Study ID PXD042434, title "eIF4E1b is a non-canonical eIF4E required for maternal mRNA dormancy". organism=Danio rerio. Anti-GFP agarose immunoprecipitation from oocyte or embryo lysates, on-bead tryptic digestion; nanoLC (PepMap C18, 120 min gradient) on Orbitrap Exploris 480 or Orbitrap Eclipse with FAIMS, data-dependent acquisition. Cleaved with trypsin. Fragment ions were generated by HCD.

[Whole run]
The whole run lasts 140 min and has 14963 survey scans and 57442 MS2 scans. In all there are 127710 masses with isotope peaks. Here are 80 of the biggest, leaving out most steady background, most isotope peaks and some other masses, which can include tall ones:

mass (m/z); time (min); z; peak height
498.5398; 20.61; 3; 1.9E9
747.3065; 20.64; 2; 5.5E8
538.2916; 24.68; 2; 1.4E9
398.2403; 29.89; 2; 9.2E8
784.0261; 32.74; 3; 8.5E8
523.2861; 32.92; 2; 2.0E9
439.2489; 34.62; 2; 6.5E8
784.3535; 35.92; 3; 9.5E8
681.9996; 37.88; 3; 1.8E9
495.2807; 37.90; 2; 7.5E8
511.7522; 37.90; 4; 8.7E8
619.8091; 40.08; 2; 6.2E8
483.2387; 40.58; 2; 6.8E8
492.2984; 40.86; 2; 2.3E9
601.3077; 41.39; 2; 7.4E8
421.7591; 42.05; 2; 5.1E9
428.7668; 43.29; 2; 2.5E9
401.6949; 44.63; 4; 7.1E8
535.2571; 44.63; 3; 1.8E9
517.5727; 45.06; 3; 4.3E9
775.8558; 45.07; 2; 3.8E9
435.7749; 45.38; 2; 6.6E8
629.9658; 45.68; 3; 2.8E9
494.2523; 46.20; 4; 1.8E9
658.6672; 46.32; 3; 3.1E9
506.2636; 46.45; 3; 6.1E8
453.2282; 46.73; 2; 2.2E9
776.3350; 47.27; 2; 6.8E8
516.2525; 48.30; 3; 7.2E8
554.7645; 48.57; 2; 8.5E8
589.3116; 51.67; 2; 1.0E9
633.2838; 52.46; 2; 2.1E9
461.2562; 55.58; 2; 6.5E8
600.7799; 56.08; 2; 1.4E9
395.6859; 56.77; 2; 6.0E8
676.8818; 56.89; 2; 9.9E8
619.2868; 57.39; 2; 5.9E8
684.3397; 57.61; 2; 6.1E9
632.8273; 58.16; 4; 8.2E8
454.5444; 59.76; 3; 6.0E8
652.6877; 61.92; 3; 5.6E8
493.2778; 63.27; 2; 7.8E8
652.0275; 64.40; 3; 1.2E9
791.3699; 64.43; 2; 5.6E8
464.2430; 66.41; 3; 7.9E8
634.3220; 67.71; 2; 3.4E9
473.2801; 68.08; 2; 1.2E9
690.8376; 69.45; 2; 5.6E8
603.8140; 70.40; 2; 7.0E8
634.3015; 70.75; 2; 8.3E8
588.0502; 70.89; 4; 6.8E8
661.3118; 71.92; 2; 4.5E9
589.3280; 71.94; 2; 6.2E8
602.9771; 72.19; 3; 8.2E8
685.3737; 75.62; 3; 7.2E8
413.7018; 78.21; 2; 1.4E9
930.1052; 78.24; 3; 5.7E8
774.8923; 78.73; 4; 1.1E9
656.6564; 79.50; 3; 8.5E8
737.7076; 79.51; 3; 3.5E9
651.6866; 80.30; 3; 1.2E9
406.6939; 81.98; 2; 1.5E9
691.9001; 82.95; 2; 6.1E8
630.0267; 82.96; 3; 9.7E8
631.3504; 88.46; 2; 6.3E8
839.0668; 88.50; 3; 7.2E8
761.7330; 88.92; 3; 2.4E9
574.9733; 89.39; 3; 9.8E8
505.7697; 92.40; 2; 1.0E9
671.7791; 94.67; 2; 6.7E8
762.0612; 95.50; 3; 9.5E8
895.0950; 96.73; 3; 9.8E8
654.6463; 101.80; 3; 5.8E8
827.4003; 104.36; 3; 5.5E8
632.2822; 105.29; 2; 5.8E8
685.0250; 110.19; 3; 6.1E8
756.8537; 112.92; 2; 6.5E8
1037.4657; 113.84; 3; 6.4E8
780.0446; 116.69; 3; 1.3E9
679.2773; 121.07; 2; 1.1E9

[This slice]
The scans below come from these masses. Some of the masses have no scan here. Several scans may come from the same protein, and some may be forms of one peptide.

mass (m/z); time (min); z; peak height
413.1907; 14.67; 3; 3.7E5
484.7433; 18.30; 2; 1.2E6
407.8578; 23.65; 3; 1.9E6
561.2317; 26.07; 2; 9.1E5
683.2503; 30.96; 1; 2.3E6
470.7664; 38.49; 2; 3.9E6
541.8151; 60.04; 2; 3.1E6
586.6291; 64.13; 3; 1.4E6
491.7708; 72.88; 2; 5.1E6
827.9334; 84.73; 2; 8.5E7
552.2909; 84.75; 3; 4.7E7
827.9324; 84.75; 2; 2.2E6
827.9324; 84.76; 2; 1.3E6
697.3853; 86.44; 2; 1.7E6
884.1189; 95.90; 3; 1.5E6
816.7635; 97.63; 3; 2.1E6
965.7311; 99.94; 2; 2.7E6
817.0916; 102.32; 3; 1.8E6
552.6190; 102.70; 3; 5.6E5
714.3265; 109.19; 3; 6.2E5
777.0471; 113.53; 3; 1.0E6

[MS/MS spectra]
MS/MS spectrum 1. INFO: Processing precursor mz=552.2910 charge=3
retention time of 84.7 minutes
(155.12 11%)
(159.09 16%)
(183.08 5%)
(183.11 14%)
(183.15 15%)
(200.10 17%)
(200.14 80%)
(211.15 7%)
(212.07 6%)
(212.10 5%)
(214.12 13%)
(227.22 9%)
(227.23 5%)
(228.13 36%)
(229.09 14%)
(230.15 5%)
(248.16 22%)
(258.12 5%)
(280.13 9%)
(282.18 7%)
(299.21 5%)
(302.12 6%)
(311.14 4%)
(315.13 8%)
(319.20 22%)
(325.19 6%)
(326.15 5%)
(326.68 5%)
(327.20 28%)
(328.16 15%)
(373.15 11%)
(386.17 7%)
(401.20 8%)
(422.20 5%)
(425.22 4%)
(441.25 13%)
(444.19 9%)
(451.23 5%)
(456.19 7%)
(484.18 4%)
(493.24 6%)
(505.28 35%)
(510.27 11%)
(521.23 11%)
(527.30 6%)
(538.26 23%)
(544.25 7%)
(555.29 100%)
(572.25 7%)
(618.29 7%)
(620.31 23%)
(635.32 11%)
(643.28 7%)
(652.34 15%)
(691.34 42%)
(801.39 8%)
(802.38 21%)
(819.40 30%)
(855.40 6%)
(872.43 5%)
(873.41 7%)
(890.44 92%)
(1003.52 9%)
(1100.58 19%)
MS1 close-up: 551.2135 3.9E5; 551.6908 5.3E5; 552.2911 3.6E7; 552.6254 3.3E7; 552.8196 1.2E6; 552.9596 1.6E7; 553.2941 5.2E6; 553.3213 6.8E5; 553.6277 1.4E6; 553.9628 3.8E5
Call: NLVNNPLAQADWATK (confidence 0.99)
Source protein: Myosin-9 isoform X1 (myh9b, A0AC58J082)
What each peak is:
555.29 → b5
890.44 → y8
200.14 → a2
691.34 → y6
228.13 → b2
505.28 → y4
819.40 → y7
327.20 → b3
538.26 → b5-NH3
620.31 → y5
319.20 → y3
248.16 → y2
802.38 → y7-NH3
1100.58 → y10
200.10 → internal AQ
159.09 → imm(W)
183.15 → internal PL-CO
652.34 → b6
328.16 → internal VNN
229.09 → internal NN
214.12 → internal VN
441.25 → b4
635.32 → b6-NH3
373.15 → internal ADW
1003.52 → y9
444.19 → internal ADWA
801.39 → y7-H2O
315.13 → internal QAD
401.20 → y7-H2O^2
211.15 → internal PL
386.17 → internal AQAD
282.18 → internal PLA
873.41 → y8-NH3
302.12 → internal DW
527.30 → a5
325.19 → internal NPL
872.43 → y8-H2O
230.15 → y2-H2O
212.10 → internal NP
326.15 → internal NNP
258.12 → internal WA
299.21 → a3
425.22 → internal VNNP

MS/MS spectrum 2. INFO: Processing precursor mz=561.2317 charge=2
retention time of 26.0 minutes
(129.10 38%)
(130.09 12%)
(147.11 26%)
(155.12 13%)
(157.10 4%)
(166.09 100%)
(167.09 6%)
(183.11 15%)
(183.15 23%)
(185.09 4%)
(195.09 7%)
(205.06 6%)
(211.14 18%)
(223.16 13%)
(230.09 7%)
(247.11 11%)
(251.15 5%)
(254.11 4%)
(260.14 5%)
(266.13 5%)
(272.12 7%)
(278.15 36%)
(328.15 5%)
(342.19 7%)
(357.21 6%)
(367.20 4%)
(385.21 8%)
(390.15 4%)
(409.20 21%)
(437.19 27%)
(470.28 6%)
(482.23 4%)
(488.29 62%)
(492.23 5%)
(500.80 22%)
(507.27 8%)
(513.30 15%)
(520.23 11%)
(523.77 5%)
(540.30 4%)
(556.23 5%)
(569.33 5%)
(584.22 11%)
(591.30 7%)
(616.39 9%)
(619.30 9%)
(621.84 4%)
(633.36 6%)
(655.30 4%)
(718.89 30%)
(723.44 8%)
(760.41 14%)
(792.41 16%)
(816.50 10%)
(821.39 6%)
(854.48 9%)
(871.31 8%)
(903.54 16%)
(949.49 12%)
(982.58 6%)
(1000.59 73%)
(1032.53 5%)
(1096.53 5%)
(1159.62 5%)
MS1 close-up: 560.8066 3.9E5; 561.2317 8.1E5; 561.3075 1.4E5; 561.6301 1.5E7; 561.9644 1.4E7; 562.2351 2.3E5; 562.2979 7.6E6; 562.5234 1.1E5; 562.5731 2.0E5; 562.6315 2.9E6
Call: HIGGC[+45.9877]DNTMK (confidence 0.55)
Source protein: thioredoxin-disulfide reductase (NADPH) (txnrd3, A0A8M1PCD1), if the peptide is right
What each peak is:
129.10 → y1-H2O
278.15 → y2
147.11 → y1
223.16 → a2
130.09 → y1-NH3
871.31 → y8
260.14 → y2-H2O
251.15 → b2
Likely co-fragmented peptide: VM[+15.9949]GNAGHPSSLKPIMK, charge 3, m/z 561.63; its peaks: b2 247.11, y4 488.29, y5 616.39, y7 816.50, y8 903.54, y9 1000.59

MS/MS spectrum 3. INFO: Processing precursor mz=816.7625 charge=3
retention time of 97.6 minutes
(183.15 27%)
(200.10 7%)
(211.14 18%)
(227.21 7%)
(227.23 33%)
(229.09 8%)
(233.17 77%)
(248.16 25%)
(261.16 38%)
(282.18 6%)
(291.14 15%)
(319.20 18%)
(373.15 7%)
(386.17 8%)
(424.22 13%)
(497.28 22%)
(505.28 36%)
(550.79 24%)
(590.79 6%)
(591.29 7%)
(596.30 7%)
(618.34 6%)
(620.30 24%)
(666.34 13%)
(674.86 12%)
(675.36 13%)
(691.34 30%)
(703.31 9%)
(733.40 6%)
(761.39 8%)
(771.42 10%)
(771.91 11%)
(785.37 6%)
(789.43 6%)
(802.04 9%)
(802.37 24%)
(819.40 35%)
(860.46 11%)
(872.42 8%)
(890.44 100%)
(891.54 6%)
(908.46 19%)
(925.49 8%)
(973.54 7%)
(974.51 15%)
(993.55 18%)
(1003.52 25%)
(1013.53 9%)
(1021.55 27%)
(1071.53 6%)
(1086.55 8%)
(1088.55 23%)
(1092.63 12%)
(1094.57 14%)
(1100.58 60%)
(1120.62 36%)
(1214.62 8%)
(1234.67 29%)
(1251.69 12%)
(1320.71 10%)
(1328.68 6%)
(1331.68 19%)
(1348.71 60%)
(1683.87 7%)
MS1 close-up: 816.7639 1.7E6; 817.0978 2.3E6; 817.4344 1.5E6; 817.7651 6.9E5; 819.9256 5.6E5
Against scan 1, the neutral mass is about 793.41 Da heavier. Shared peaks include that scan's y3, y4, y5, y6, y7, y8, y9 and y10. Moved by the same mass: scan 1's b2 to 1021.55 (b8 here), b3 to 1120.62 (b9 here), b4 to 1234.67 (b10 here), b5 to 1348.71 (b11 here).
Call: FLYVDRNLVNNPLAQADWATK (confidence 0.99)
Source protein: Myosin-9 isoform X1 (myh9b, A0AC58J082)
What each peak is:
890.44 → y8
233.17 → a2
1100.58 → y10
1348.71 → b11
261.16 → b2
505.28 → y4
1120.62 → b9
819.40 → y7
691.34 → y6
1234.67 → b10
1021.55 → b8
183.15 → internal PL-CO
1003.52 → y9
248.16 → y2
550.79 → y10^2
620.30 → y5
802.37 → y7-NH3
908.46 → b7
1331.68 → b11-NH3
211.14 → internal PL
319.20 → y3
993.55 → a8
1094.57 → y19^2
675.36 → b11^2 isotope
666.34 → b11-NH3^2
424.22 → b3
674.86 → b11^2
1092.63 → a9
771.91 → b13-NH3^2 isotope
1320.71 → a11
771.42 → b13-NH3^2
1214.62 → y11
229.09 → internal NN
872.42 → y8-H2O
386.17 → internal AQAD
596.30 → internal PLAQAD
200.10 → internal AQ
373.15 → internal ADW
1328.68 → y12
282.18 → internal PLA

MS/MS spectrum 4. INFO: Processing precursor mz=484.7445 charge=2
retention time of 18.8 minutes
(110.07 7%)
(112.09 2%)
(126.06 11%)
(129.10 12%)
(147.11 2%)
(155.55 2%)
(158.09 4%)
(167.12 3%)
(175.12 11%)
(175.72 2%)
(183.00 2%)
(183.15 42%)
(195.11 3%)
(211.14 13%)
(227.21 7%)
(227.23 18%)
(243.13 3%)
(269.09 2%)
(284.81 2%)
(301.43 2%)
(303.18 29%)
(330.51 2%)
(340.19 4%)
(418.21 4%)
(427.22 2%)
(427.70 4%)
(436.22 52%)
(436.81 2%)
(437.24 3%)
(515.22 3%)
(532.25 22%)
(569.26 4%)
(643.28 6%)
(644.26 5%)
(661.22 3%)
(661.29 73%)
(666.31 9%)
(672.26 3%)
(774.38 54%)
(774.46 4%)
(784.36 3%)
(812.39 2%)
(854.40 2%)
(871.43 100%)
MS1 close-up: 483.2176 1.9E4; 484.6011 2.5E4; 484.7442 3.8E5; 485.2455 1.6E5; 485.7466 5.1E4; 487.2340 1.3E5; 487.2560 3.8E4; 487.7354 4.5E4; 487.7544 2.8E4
Call: PPIENDAGR (confidence 0.99)
Source protein: thioredoxin-disulfide reductase (NADPH) (txnrd3, A0A8M1PCD1)
What each peak is:
871.43 → y8
661.29 → y6
774.38 → y7
436.22 → y8^2
183.15 → internal PI-CO
303.18 → y3
532.25 → y5
211.14 → internal PI
175.12 → y1
666.31 → b6
643.28 → y6-H2O
644.26 → y6-NH3
340.19 → internal PIE
418.21 → y4
158.09 → y1-NH3
427.70 → y8-NH3^2
569.26 → internal PIEND
437.24 → b4
167.12 → a2
195.11 → b2
515.22 → y5-NH3
243.13 → internal IE
112.09 → imm(R-NH3)
854.40 → y8-NH3

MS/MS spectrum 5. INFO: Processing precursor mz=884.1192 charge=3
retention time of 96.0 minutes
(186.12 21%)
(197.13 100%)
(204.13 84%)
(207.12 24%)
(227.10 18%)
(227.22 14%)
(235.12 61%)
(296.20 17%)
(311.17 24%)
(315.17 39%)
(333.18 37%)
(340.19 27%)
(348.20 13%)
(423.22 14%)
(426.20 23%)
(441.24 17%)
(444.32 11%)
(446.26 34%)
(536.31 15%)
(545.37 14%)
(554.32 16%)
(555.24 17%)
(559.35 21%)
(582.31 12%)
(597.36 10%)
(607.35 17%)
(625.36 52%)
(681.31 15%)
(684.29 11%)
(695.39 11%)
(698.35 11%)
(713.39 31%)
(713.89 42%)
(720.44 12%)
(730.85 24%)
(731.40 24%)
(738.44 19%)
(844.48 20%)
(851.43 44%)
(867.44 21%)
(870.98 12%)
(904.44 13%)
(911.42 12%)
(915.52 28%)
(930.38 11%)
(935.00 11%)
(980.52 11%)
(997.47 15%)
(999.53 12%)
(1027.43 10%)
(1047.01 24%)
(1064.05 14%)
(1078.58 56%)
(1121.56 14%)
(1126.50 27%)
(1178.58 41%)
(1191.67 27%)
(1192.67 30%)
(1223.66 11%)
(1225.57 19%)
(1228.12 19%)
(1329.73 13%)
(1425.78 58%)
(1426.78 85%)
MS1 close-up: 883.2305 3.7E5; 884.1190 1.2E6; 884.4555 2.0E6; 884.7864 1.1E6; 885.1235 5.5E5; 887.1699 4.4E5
Call: VPVNDEEQTNVPHIYAIGDILEGK (confidence 0.99)
Source protein: thioredoxin-disulfide reductase (NADPH) (txnrd3, A0A8M1PCD1)
What each peak is:
197.13 → b2
1426.78 → y13 isotope
204.13 → y2
1425.78 → y13
1078.58 → y10
713.89 → y13^2 isotope
315.17 → y3-H2O
333.18 → y3
446.26 → y4
713.39 → y13^2
1192.67 → y11 isotope
915.52 → y9
1126.50 → b10
1191.67 → y11
731.40 → y7
311.17 → internal PVN
426.20 → internal PVND
186.12 → y2-H2O
559.35 → y5
844.48 → y8
1225.57 → b11
296.20 → b3
555.24 → internal PVNDE
348.20 → internal PHI
582.31 → internal PHIYA
911.42 → b8
684.29 → internal PVNDEE
695.39 → internal PHIYAI

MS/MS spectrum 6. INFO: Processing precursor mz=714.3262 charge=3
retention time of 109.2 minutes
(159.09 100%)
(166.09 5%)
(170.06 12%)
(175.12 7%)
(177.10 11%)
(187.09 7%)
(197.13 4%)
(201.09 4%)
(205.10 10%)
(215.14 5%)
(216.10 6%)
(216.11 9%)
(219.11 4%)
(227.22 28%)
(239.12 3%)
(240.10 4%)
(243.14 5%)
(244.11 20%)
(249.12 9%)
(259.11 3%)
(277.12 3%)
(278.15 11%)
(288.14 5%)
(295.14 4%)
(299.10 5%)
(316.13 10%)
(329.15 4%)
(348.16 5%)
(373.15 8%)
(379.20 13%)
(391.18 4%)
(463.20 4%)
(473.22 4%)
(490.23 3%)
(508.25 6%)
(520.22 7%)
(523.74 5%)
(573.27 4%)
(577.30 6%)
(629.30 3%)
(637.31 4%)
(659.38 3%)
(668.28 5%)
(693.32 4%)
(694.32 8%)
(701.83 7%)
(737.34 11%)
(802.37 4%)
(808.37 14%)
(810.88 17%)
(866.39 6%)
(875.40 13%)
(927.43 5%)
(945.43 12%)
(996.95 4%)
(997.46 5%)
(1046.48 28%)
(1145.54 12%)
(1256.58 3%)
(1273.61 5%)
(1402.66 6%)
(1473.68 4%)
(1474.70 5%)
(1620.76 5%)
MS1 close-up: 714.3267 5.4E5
Call: FGWEFAEQVTHNWETMK isolated at M+1 (confidence 0.99)
Source protein: thioredoxin-disulfide reductase (NADPH) (txnrd3, A0A8M1PCD1)
What each peak is:
159.09 → imm(W)
1046.48 → y8
244.11 → internal GW
810.88 → y13^2
808.37 → y6
379.20 → y3
875.40 → y14^2
1145.54 → y9
945.43 → y7
177.10 → a2
737.34 → y12^2
278.15 → y2
205.10 → b2
316.13 → internal WE
249.12 → internal EF-CO
216.11 → internal GW-CO
694.32 → y5
373.15 → internal GWE
187.09 → b2-H2O
520.22 → b4
701.83 → y11^2
866.39 → y14-H2O^2
508.25 → y4
1402.66 → y11
997.46 → y16^2 isotope
288.14 → internal WE-CO
1273.61 → y10
523.74 → y8^2
1620.76 → y13
348.16 → internal EFA
802.37 → y13-NH3^2
219.11 → internal FA
391.18 → b3
573.27 → y9^2
1473.68 → y12
473.22 → y7^2
201.09 → internal AE
329.15 → internal AEQ
637.31 → y10^2
463.20 → internal WEF
693.32 → y11-NH3^2
996.95 → y16^2
259.11 → internal EF-H2O
490.23 → y4-H2O
277.12 → internal EF
1256.58 → y10-NH3
239.12 → internal TH

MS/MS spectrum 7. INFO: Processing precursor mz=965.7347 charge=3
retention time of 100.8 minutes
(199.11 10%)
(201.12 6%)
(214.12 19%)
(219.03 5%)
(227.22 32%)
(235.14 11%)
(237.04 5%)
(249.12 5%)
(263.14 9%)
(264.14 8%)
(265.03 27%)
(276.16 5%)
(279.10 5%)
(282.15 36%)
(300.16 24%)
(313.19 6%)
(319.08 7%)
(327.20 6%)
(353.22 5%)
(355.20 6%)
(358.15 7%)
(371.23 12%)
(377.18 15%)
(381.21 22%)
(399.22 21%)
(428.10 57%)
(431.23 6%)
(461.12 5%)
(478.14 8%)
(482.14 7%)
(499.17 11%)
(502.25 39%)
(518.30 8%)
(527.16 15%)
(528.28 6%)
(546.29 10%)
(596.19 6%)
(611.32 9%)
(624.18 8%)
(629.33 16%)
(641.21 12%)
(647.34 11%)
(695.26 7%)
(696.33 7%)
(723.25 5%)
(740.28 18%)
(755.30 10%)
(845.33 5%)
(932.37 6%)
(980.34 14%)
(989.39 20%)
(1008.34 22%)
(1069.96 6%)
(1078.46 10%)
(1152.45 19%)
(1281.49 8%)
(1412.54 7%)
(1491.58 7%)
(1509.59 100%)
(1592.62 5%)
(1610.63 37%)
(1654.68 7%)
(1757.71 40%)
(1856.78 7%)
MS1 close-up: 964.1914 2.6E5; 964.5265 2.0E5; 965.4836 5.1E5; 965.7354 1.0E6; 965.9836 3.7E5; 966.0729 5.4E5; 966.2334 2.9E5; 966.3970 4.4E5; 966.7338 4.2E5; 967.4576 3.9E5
Call: C[+45.9877]DYVNVPTTVFTPMEYGSC[+45.9877]GHPEEK (confidence 0.90)
Source protein: thioredoxin-disulfide reductase (NADPH) (txnrd3, A0A8M1PCD1)
What each peak is:
1509.59 → y13
428.10 → b3
1757.71 → y15
502.25 → y4
1610.63 → y14
282.15 → internal PTT-H2O
265.03 → b2
300.16 → internal PTT
399.22 → internal VPTT
989.39 → y9
214.12 → internal VN
1152.45 → y10
740.28 → b6
527.16 → b4
377.18 → internal YVN
641.21 → b5
647.34 → internal PTTVFT
499.17 → a4
235.14 → internal YV-CO
755.30 → y13^2
1078.46 → y19^2
199.11 → internal PT
546.29 → internal PTTVF
263.14 → internal YV
1281.49 → y11
624.18 → b5-NH3
358.15 → internal PME
1412.54 → y12
1856.78 → y16
1491.58 → y13-H2O
696.33 → y6
313.19 → internal VNV
201.12 → internal TV
932.37 → y8
237.04 → a2
845.33 → y7
279.10 → internal DY
1592.62 → y14-H2O
276.16 → y2
723.25 → b6-NH3
249.12 → internal FT

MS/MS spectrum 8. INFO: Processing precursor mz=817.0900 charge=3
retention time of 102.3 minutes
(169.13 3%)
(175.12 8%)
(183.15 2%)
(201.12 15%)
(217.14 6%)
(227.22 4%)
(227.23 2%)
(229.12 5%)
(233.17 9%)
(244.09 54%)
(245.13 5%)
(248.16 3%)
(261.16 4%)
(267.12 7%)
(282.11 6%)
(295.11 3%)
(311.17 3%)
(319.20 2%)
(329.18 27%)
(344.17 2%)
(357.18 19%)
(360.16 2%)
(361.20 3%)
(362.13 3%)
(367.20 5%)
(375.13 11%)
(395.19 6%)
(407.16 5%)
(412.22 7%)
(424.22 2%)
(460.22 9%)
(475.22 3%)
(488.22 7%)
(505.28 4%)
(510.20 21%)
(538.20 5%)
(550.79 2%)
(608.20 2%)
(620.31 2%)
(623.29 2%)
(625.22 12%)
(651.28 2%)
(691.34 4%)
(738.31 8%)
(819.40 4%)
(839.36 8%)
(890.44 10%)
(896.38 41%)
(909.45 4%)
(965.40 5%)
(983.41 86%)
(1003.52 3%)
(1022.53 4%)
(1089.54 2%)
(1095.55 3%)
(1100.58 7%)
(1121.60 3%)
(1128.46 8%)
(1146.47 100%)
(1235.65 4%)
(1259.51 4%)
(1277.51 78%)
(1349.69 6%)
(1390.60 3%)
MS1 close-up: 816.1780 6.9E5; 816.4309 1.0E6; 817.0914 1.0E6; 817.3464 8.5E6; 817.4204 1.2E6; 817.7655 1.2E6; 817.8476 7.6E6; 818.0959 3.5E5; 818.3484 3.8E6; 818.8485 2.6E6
Relative to scan 3, this peptide measures about 0.98 Da heavier. Recurring here: scan 3's y4, y5, y6, y7, y8, y9, y10 and y10^2. Moved by the same mass: scan 3's b7 to 909.45, b8 to 1022.53, b9 to 1121.60, b10 to 1235.65, b11 to 1349.69.
Call: FLYVDRN[+0.9840]LVNNPLAQADWATK (confidence 0.85)
Source protein: Myosin-9 isoform X1 (myh9b, A0AC58J082)
What each peak is:
890.44 → y8
233.17 → a2
1100.58 → y10
1349.69 → b11
505.28 → y4
819.40 → y7
261.16 → b2
691.34 → y6
909.45 → b7
1022.53 → b8
1235.65 → b10
1003.52 → y9
1121.60 → b9
248.16 → y2
620.31 → y5
550.79 → y10^2
319.20 → y3
424.22 → b3

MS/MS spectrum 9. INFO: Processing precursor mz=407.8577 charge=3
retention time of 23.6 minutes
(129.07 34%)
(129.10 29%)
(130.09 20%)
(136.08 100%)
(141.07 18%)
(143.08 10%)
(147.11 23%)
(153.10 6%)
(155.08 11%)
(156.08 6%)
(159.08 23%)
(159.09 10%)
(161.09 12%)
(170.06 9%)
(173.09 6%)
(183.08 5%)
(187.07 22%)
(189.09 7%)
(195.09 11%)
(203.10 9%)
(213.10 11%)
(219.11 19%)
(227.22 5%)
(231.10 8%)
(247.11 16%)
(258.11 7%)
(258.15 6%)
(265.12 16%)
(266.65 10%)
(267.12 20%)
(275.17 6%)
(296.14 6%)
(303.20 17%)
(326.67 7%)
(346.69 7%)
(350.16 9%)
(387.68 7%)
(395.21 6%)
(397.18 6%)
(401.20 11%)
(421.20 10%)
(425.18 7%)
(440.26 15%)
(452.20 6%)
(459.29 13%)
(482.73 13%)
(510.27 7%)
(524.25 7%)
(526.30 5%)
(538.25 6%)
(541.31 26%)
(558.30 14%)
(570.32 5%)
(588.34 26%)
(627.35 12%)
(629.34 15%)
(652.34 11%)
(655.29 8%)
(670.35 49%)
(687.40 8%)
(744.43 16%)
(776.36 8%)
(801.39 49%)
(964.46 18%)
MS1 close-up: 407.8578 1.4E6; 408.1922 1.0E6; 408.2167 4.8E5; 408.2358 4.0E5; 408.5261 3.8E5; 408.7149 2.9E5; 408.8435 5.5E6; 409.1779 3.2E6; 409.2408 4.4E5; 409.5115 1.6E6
Call: AGEYMETHGVK (confidence 0.99)
Source protein: thioredoxin-disulfide reductase (NADPH) (txnrd3, A0A8M1PCD1)
What each peak is:
136.08 → imm(Y)
801.39 → y7
670.35 → y6
129.07 → b2
129.10 → y1-H2O
541.31 → y5
147.11 → y1
159.08 → internal GE-CO
187.07 → internal GE
130.09 → y1-NH3
964.46 → y8
303.20 → y3
440.26 → y4
482.73 → y8^2
195.09 → internal HG
652.34 → y6-H2O
401.20 → y7^2
203.10 → internal ET-CO
231.10 → internal ET
326.67 → y6-H2O^2
258.11 → b3
425.18 → internal ETHG
538.25 → y9-H2O^2
296.14 → internal THG
395.21 → internal THGV

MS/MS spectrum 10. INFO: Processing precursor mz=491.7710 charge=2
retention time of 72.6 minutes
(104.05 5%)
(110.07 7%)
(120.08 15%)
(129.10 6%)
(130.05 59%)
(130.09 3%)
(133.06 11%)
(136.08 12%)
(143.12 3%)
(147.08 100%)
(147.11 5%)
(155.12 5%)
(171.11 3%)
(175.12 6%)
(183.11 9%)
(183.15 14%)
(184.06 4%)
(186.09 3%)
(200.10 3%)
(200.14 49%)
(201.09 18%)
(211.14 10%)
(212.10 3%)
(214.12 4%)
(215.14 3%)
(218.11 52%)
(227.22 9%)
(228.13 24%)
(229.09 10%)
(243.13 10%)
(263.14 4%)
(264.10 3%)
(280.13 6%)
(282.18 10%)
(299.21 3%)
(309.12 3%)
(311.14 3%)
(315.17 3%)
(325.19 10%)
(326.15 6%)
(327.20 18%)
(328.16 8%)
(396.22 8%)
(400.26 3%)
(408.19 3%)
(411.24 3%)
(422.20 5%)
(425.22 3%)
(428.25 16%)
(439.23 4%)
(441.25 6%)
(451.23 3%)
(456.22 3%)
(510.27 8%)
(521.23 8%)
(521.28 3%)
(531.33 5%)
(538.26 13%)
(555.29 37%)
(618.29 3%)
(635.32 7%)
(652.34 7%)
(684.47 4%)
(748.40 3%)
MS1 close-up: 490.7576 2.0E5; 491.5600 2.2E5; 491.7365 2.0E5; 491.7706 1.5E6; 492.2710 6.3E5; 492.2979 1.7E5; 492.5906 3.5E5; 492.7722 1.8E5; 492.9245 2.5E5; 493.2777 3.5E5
Compared with scan 1, this peptide measures about 672.32 Da lighter. Shared peaks include scan 1's b2, b3, b4, b5 and b6. Moved by the same mass: scan 1's y7 to 147.08 (y1 here), y8 to 218.11 (y2 here), y10 to 428.25 (y4 here).
Call: NLVNNPLAQ (confidence 0.99)
Source protein: Myosin-9 isoform X1 (myh9b, A0AC58J082)
What each peak is:
147.08 → y1
130.05 → y1-NH3
218.11 → y2
200.14 → a2
555.29 → b5
228.13 → b2
201.09 → y2-NH3
327.20 → b3
428.25 → y4
183.15 → internal PL-CO
538.26 → b5-NH3
211.14 → internal PL
229.09 → internal NN
325.19 → internal NPL
282.18 → internal PLA
328.16 → internal VNN
396.22 → internal NPLA
635.32 → b6-NH3
652.34 → b6
441.25 → b4
326.15 → internal NNP
214.12 → internal VN
439.23 → internal NNPL
425.22 → internal VNNP
200.10 → y2-H2O
212.10 → internal NP
299.21 → a3
748.40 → b7-NH3

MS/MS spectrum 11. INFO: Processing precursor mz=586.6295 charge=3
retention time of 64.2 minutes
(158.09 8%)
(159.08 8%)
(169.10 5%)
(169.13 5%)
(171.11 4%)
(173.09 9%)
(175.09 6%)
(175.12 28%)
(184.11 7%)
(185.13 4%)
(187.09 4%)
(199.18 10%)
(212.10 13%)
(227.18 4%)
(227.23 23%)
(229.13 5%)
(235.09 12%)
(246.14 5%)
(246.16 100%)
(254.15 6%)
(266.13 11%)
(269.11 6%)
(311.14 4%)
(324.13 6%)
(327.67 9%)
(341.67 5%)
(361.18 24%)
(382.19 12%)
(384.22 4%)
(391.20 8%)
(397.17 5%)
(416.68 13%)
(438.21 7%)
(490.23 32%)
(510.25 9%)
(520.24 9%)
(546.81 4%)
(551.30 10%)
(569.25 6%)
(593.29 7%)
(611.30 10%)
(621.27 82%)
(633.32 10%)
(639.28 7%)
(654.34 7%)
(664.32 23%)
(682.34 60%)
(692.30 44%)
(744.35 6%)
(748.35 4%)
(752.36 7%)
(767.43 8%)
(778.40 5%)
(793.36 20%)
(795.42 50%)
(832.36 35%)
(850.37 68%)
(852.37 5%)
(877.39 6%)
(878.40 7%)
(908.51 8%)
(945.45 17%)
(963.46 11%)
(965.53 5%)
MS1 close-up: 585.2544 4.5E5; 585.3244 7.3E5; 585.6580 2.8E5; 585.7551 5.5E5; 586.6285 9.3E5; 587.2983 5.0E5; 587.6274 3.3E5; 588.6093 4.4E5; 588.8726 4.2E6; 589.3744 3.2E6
Call: LMHQTALLGTAMEDAR (confidence 0.99)
Source protein: thioredoxin-disulfide reductase (NADPH) (txnrd3, A0A8M1PCD1)
What each peak is:
246.16 → y2
621.27 → y5
850.37 → y8
682.34 → b6
795.42 → b7
692.30 → y6
832.36 → y8-H2O
490.23 → y4
175.12 → y1
361.18 → y3
664.32 → b6-H2O
793.36 → y7
945.45 → y9-H2O
416.68 → y8-H2O^2
382.19 → b3
266.13 → internal HQ
963.46 → y9
611.30 → b5
199.18 → internal LL-CO
510.25 → b4
173.09 → internal TA
159.08 → internal GT
158.09 → y1-NH3
767.43 → a7
908.51 → b8
438.21 → internal HQTA
654.34 → a6
593.29 → b5-H2O
269.11 → internal MH
965.53 → b9
397.17 → internal MHQ
778.40 → b7-NH3
341.67 → b6^2
229.13 → y2-NH3
311.14 → y5^2
171.11 → internal LG
748.35 → b14-NH3^2
227.18 → internal LL
185.13 → internal AL

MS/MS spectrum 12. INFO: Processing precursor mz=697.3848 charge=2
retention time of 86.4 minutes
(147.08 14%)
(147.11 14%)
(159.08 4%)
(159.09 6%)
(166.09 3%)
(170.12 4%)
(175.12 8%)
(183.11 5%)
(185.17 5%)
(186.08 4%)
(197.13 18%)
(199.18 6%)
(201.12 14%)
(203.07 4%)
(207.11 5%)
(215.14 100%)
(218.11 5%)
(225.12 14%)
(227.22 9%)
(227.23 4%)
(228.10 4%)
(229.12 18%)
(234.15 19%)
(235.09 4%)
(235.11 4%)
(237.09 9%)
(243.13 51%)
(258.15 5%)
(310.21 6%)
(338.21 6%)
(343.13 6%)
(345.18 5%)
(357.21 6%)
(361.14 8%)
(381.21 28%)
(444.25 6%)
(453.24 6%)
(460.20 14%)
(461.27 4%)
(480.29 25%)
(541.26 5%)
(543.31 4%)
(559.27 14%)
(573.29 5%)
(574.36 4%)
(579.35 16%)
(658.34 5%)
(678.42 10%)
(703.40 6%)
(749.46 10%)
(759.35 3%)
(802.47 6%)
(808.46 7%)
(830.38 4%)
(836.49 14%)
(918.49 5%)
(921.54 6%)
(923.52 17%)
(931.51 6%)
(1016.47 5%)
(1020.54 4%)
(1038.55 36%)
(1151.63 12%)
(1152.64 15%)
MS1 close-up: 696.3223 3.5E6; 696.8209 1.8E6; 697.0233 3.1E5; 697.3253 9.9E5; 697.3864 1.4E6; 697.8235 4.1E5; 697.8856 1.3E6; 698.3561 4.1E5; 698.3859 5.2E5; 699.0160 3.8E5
Call: ELIDSSAVVVFSK (confidence 0.99)
Source protein: thioredoxin-disulfide reductase (NADPH) (txnrd3, A0A8M1PCD1)
What each peak is:
215.14 → a2
243.13 → b2
1038.55 → y10
381.21 → y3
480.29 → y4
234.15 → y2
229.12 → internal ID
923.52 → y9
579.35 → y5
1152.64 → y11 isotope
836.49 → y8
225.12 → b2-H2O
147.11 → y1
201.12 → internal ID-CO
1151.63 → y11
749.46 → y7
678.42 → y6
361.14 → internal DSSA
338.21 → b3-H2O
357.21 → internal SAVV
453.24 → b4-H2O
258.15 → internal SAV
207.11 → internal FS-CO
345.18 → internal SSAV
1020.54 → y10-H2O
203.07 → internal DS
235.11 → internal FS
159.08 → internal SA

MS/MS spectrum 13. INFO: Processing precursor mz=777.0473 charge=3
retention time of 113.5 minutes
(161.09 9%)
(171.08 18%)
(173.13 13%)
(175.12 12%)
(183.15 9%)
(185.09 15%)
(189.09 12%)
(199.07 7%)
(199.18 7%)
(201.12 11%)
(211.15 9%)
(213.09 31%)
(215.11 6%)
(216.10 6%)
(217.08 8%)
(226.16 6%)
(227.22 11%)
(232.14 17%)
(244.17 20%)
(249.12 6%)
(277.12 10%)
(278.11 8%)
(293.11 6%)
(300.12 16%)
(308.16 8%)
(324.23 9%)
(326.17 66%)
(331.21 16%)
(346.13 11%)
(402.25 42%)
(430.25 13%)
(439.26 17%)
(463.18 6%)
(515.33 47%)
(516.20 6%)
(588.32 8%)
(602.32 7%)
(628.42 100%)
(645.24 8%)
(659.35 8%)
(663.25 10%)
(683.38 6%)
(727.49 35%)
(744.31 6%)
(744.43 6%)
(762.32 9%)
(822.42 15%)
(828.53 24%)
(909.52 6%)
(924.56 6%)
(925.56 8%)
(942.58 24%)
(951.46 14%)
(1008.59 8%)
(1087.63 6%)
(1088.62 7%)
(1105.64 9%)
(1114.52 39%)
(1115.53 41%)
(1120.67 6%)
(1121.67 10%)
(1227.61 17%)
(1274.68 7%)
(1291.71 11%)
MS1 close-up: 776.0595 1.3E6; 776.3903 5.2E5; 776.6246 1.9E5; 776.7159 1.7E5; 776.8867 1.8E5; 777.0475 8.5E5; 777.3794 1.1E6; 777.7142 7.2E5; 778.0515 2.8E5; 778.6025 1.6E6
Call: STESEEVFEGEYNTVLIAVGR (confidence 0.99)
Source protein: thioredoxin-disulfide reductase (NADPH) (txnrd3, A0A8M1PCD1)
What each peak is:
628.42 → y6
515.33 → y5
402.25 → y4
727.49 → y7
942.58 → y9
828.53 → y8
171.08 → b2-H2O
232.14 → y2
331.21 → y3
300.12 → b3-H2O
173.13 → internal TV-CO
189.09 → b2
175.12 → y1
1291.71 → y12
201.12 → internal TV
346.13 → internal ESE
663.25 → b6
277.12 → internal FE
1105.64 → y10
762.32 → b7
161.09 → a2
278.11 → internal YN
217.08 → internal ES
645.24 → b6-H2O
199.07 → internal ES-H2O
1088.62 → y10-NH3
1274.68 → y12-NH3
744.31 → b7-H2O
293.11 → internal EY
516.20 → b5-H2O
924.56 → y9-H2O
463.18 → internal FEGE
249.12 → internal FE-CO
1087.63 → y10-H2O
215.11 → y2-NH3
216.10 → internal NT

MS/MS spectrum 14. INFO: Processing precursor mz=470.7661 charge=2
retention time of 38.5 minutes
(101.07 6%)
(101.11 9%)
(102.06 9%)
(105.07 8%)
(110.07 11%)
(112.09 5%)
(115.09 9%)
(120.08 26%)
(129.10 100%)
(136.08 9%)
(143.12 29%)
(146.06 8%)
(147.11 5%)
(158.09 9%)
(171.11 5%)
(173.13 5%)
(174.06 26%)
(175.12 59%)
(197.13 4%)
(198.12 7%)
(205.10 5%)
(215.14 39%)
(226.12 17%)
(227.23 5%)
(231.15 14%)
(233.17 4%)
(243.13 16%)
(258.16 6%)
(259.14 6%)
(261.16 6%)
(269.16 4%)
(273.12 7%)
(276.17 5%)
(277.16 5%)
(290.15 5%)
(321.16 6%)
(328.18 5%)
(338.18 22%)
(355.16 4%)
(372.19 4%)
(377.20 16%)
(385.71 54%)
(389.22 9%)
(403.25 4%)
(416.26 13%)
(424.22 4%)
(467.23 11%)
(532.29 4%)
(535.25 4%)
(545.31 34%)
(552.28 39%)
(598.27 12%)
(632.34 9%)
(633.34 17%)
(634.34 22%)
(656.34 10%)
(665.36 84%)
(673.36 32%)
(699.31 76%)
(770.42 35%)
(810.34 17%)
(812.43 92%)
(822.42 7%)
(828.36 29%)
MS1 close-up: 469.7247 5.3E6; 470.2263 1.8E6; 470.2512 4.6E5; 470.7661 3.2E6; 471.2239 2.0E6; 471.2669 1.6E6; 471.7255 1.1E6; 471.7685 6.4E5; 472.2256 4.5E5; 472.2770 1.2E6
Call: KFLYVDR (confidence 0.99)
Source protein: Myosin-9 isoform X1 (myh9b, A0AC58J082)
What each peak is:
812.43 → y6
665.36 → y5
175.12 → y1
552.28 → y4
120.08 → imm(F)
158.09 → y1-NH3
136.08 → imm(Y)
389.22 → y3
101.11 → a1
273.12 → y2-NH3
259.14 → b2-NH3
258.16 → b2-H2O
112.09 → imm(R-NH3)
290.15 → y2
276.17 → b2
424.22 → internal FLY
372.19 → y3-NH3
535.25 → y4-NH3

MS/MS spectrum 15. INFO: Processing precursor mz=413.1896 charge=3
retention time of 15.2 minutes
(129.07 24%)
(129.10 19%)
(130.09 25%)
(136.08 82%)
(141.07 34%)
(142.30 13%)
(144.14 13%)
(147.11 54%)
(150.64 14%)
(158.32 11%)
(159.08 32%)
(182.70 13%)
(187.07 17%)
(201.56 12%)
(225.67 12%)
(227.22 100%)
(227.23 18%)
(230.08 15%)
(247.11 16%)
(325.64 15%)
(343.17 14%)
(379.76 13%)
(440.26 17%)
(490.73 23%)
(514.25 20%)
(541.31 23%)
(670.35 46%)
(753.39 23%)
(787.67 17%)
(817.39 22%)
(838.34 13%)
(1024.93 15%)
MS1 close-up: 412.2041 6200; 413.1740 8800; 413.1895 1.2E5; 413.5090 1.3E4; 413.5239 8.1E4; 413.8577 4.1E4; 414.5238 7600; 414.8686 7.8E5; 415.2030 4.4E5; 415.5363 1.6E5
Against scan 9, this peptide measures about 16.00 Da heavier. Shared peaks include scan 9's b2, y1, y4, y5 and y6. Shifted by that mass, divided by the ion's charge: that scan's y7 to 817.39, y8^2 to 490.73.
Call: AGEYM[+15.9949]ETHGVK (confidence 0.99)
Source protein: thioredoxin-disulfide reductase (NADPH) (txnrd3, A0A8M1PCD1)
What each peak is:
136.08 → imm(Y)
147.11 → y1
670.35 → y6
159.08 → internal GE-CO
130.09 → y1-NH3
129.07 → b2
753.39 → y7-CH4SO
490.73 → y8^2
541.31 → y5
817.39 → y7
129.10 → y1-H2O
440.26 → y4
187.07 → internal GE

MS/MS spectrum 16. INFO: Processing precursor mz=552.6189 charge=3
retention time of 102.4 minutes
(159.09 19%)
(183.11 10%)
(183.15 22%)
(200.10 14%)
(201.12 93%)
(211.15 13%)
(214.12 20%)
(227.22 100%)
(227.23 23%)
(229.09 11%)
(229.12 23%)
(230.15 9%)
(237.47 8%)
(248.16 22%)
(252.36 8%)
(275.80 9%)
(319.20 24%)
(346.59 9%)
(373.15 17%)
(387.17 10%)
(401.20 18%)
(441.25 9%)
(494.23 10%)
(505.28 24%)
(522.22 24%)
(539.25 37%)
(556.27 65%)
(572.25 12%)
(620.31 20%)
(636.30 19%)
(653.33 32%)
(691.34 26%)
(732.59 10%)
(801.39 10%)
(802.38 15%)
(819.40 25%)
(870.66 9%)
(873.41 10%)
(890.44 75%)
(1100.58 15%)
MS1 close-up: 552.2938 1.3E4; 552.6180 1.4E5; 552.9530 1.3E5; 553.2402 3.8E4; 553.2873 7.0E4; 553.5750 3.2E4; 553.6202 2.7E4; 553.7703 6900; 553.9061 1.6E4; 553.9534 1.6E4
Compared with scan 1, the neutral mass is about 0.98 Da heavier. Shared peaks include scan 1's y2, y3, y4, y5, y6, y7, y8 and y10. Moved by the same mass: that scan's b2 to 229.12, b5 to 556.27, b6 to 653.33.
Call: N[+0.9840]LVNNPLAQADWATK (confidence 0.75); alternatively NLVNN[+0.9840]PLAQADWATK (confidence 0.15)
The doubt is over which residue is modified.
Source protein: Myosin-9 isoform X1 (myh9b, A0AC58J082)
What each peak is (best match):
201.12 → a2
890.44 → y8
556.27 → b5
539.25 → b5-NH3
653.33 → b6
691.34 → y6
819.40 → y7
319.20 → y3
505.28 → y4
229.12 → b2
248.16 → y2
183.15 → internal PL-CO
214.12 → internal VN
620.31 → y5
159.09 → imm(W)
636.30 → b6-NH3
401.20 → y7-H2O^2
373.15 → internal ADW
802.38 → y7-NH3
1100.58 → y10
200.10 → internal AQ
211.15 → internal PL
229.09 → internal NN
801.39 → y7-H2O
873.41 → y8-NH3
230.15 → y2-H2O
441.25 → internal LVNN

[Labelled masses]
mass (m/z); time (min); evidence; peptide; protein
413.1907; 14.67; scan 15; AGEYM[+15.9949]ETHGVK; txnrd3
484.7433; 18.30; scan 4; PPIENDAGR; txnrd3
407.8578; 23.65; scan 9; AGEYMETHGVK; txnrd3
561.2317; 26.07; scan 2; HIGGC[+45.9877]DNTMK (uncertain); txnrd3, if the peptide is right
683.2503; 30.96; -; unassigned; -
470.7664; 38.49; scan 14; KFLYVDR; myh9b
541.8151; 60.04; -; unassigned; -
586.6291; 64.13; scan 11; LMHQTALLGTAMEDAR; txnrd3
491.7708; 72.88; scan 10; NLVNNPLAQ; myh9b
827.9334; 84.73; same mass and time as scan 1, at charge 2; NLVNNPLAQADWATK; myh9b
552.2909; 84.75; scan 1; NLVNNPLAQADWATK; myh9b
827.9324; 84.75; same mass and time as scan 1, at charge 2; NLVNNPLAQADWATK; myh9b
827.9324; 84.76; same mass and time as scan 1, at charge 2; NLVNNPLAQADWATK; myh9b
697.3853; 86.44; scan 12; ELIDSSAVVVFSK; txnrd3
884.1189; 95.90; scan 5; VPVNDEEQTNVPHIYAIGDILEGK; txnrd3
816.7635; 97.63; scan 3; FLYVDRNLVNNPLAQADWATK; myh9b
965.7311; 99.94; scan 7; C[+45.9877]DYVNVPTTVFTPMEYGSC[+45.9877]GHPEEK; txnrd3
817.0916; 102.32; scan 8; FLYVDRN[+0.9840]LVNNPLAQADWATK; myh9b
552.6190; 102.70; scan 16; N[+0.9840]LVNNPLAQADWATK (site uncertain); myh9b
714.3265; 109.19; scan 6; FGWEFAEQVTHNWETMK isolated at M+1; txnrd3
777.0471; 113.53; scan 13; STESEEVFEGEYNTVLIAVGR; txnrd3

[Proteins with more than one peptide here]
- Scans 1, 3, 8, 10, 14 and 16: 4 peptides of Myosin-9 isoform X1 (myh9b, A0AC58J082). These scans cover residues 6-27 of its 1960 residues.
- Scans 4, 5, 6, 7, 9, 11, 12, 13 and 15: 8 peptides of thioredoxin-disulfide reductase (NADPH) (txnrd3, A0A8M1PCD1). These scans cover residues 2-10, 19-31, 172-187, 189-205, 339-349, 376-396, 419-442 and 468-492 of its 602 residues. Scan 2 may belong here too.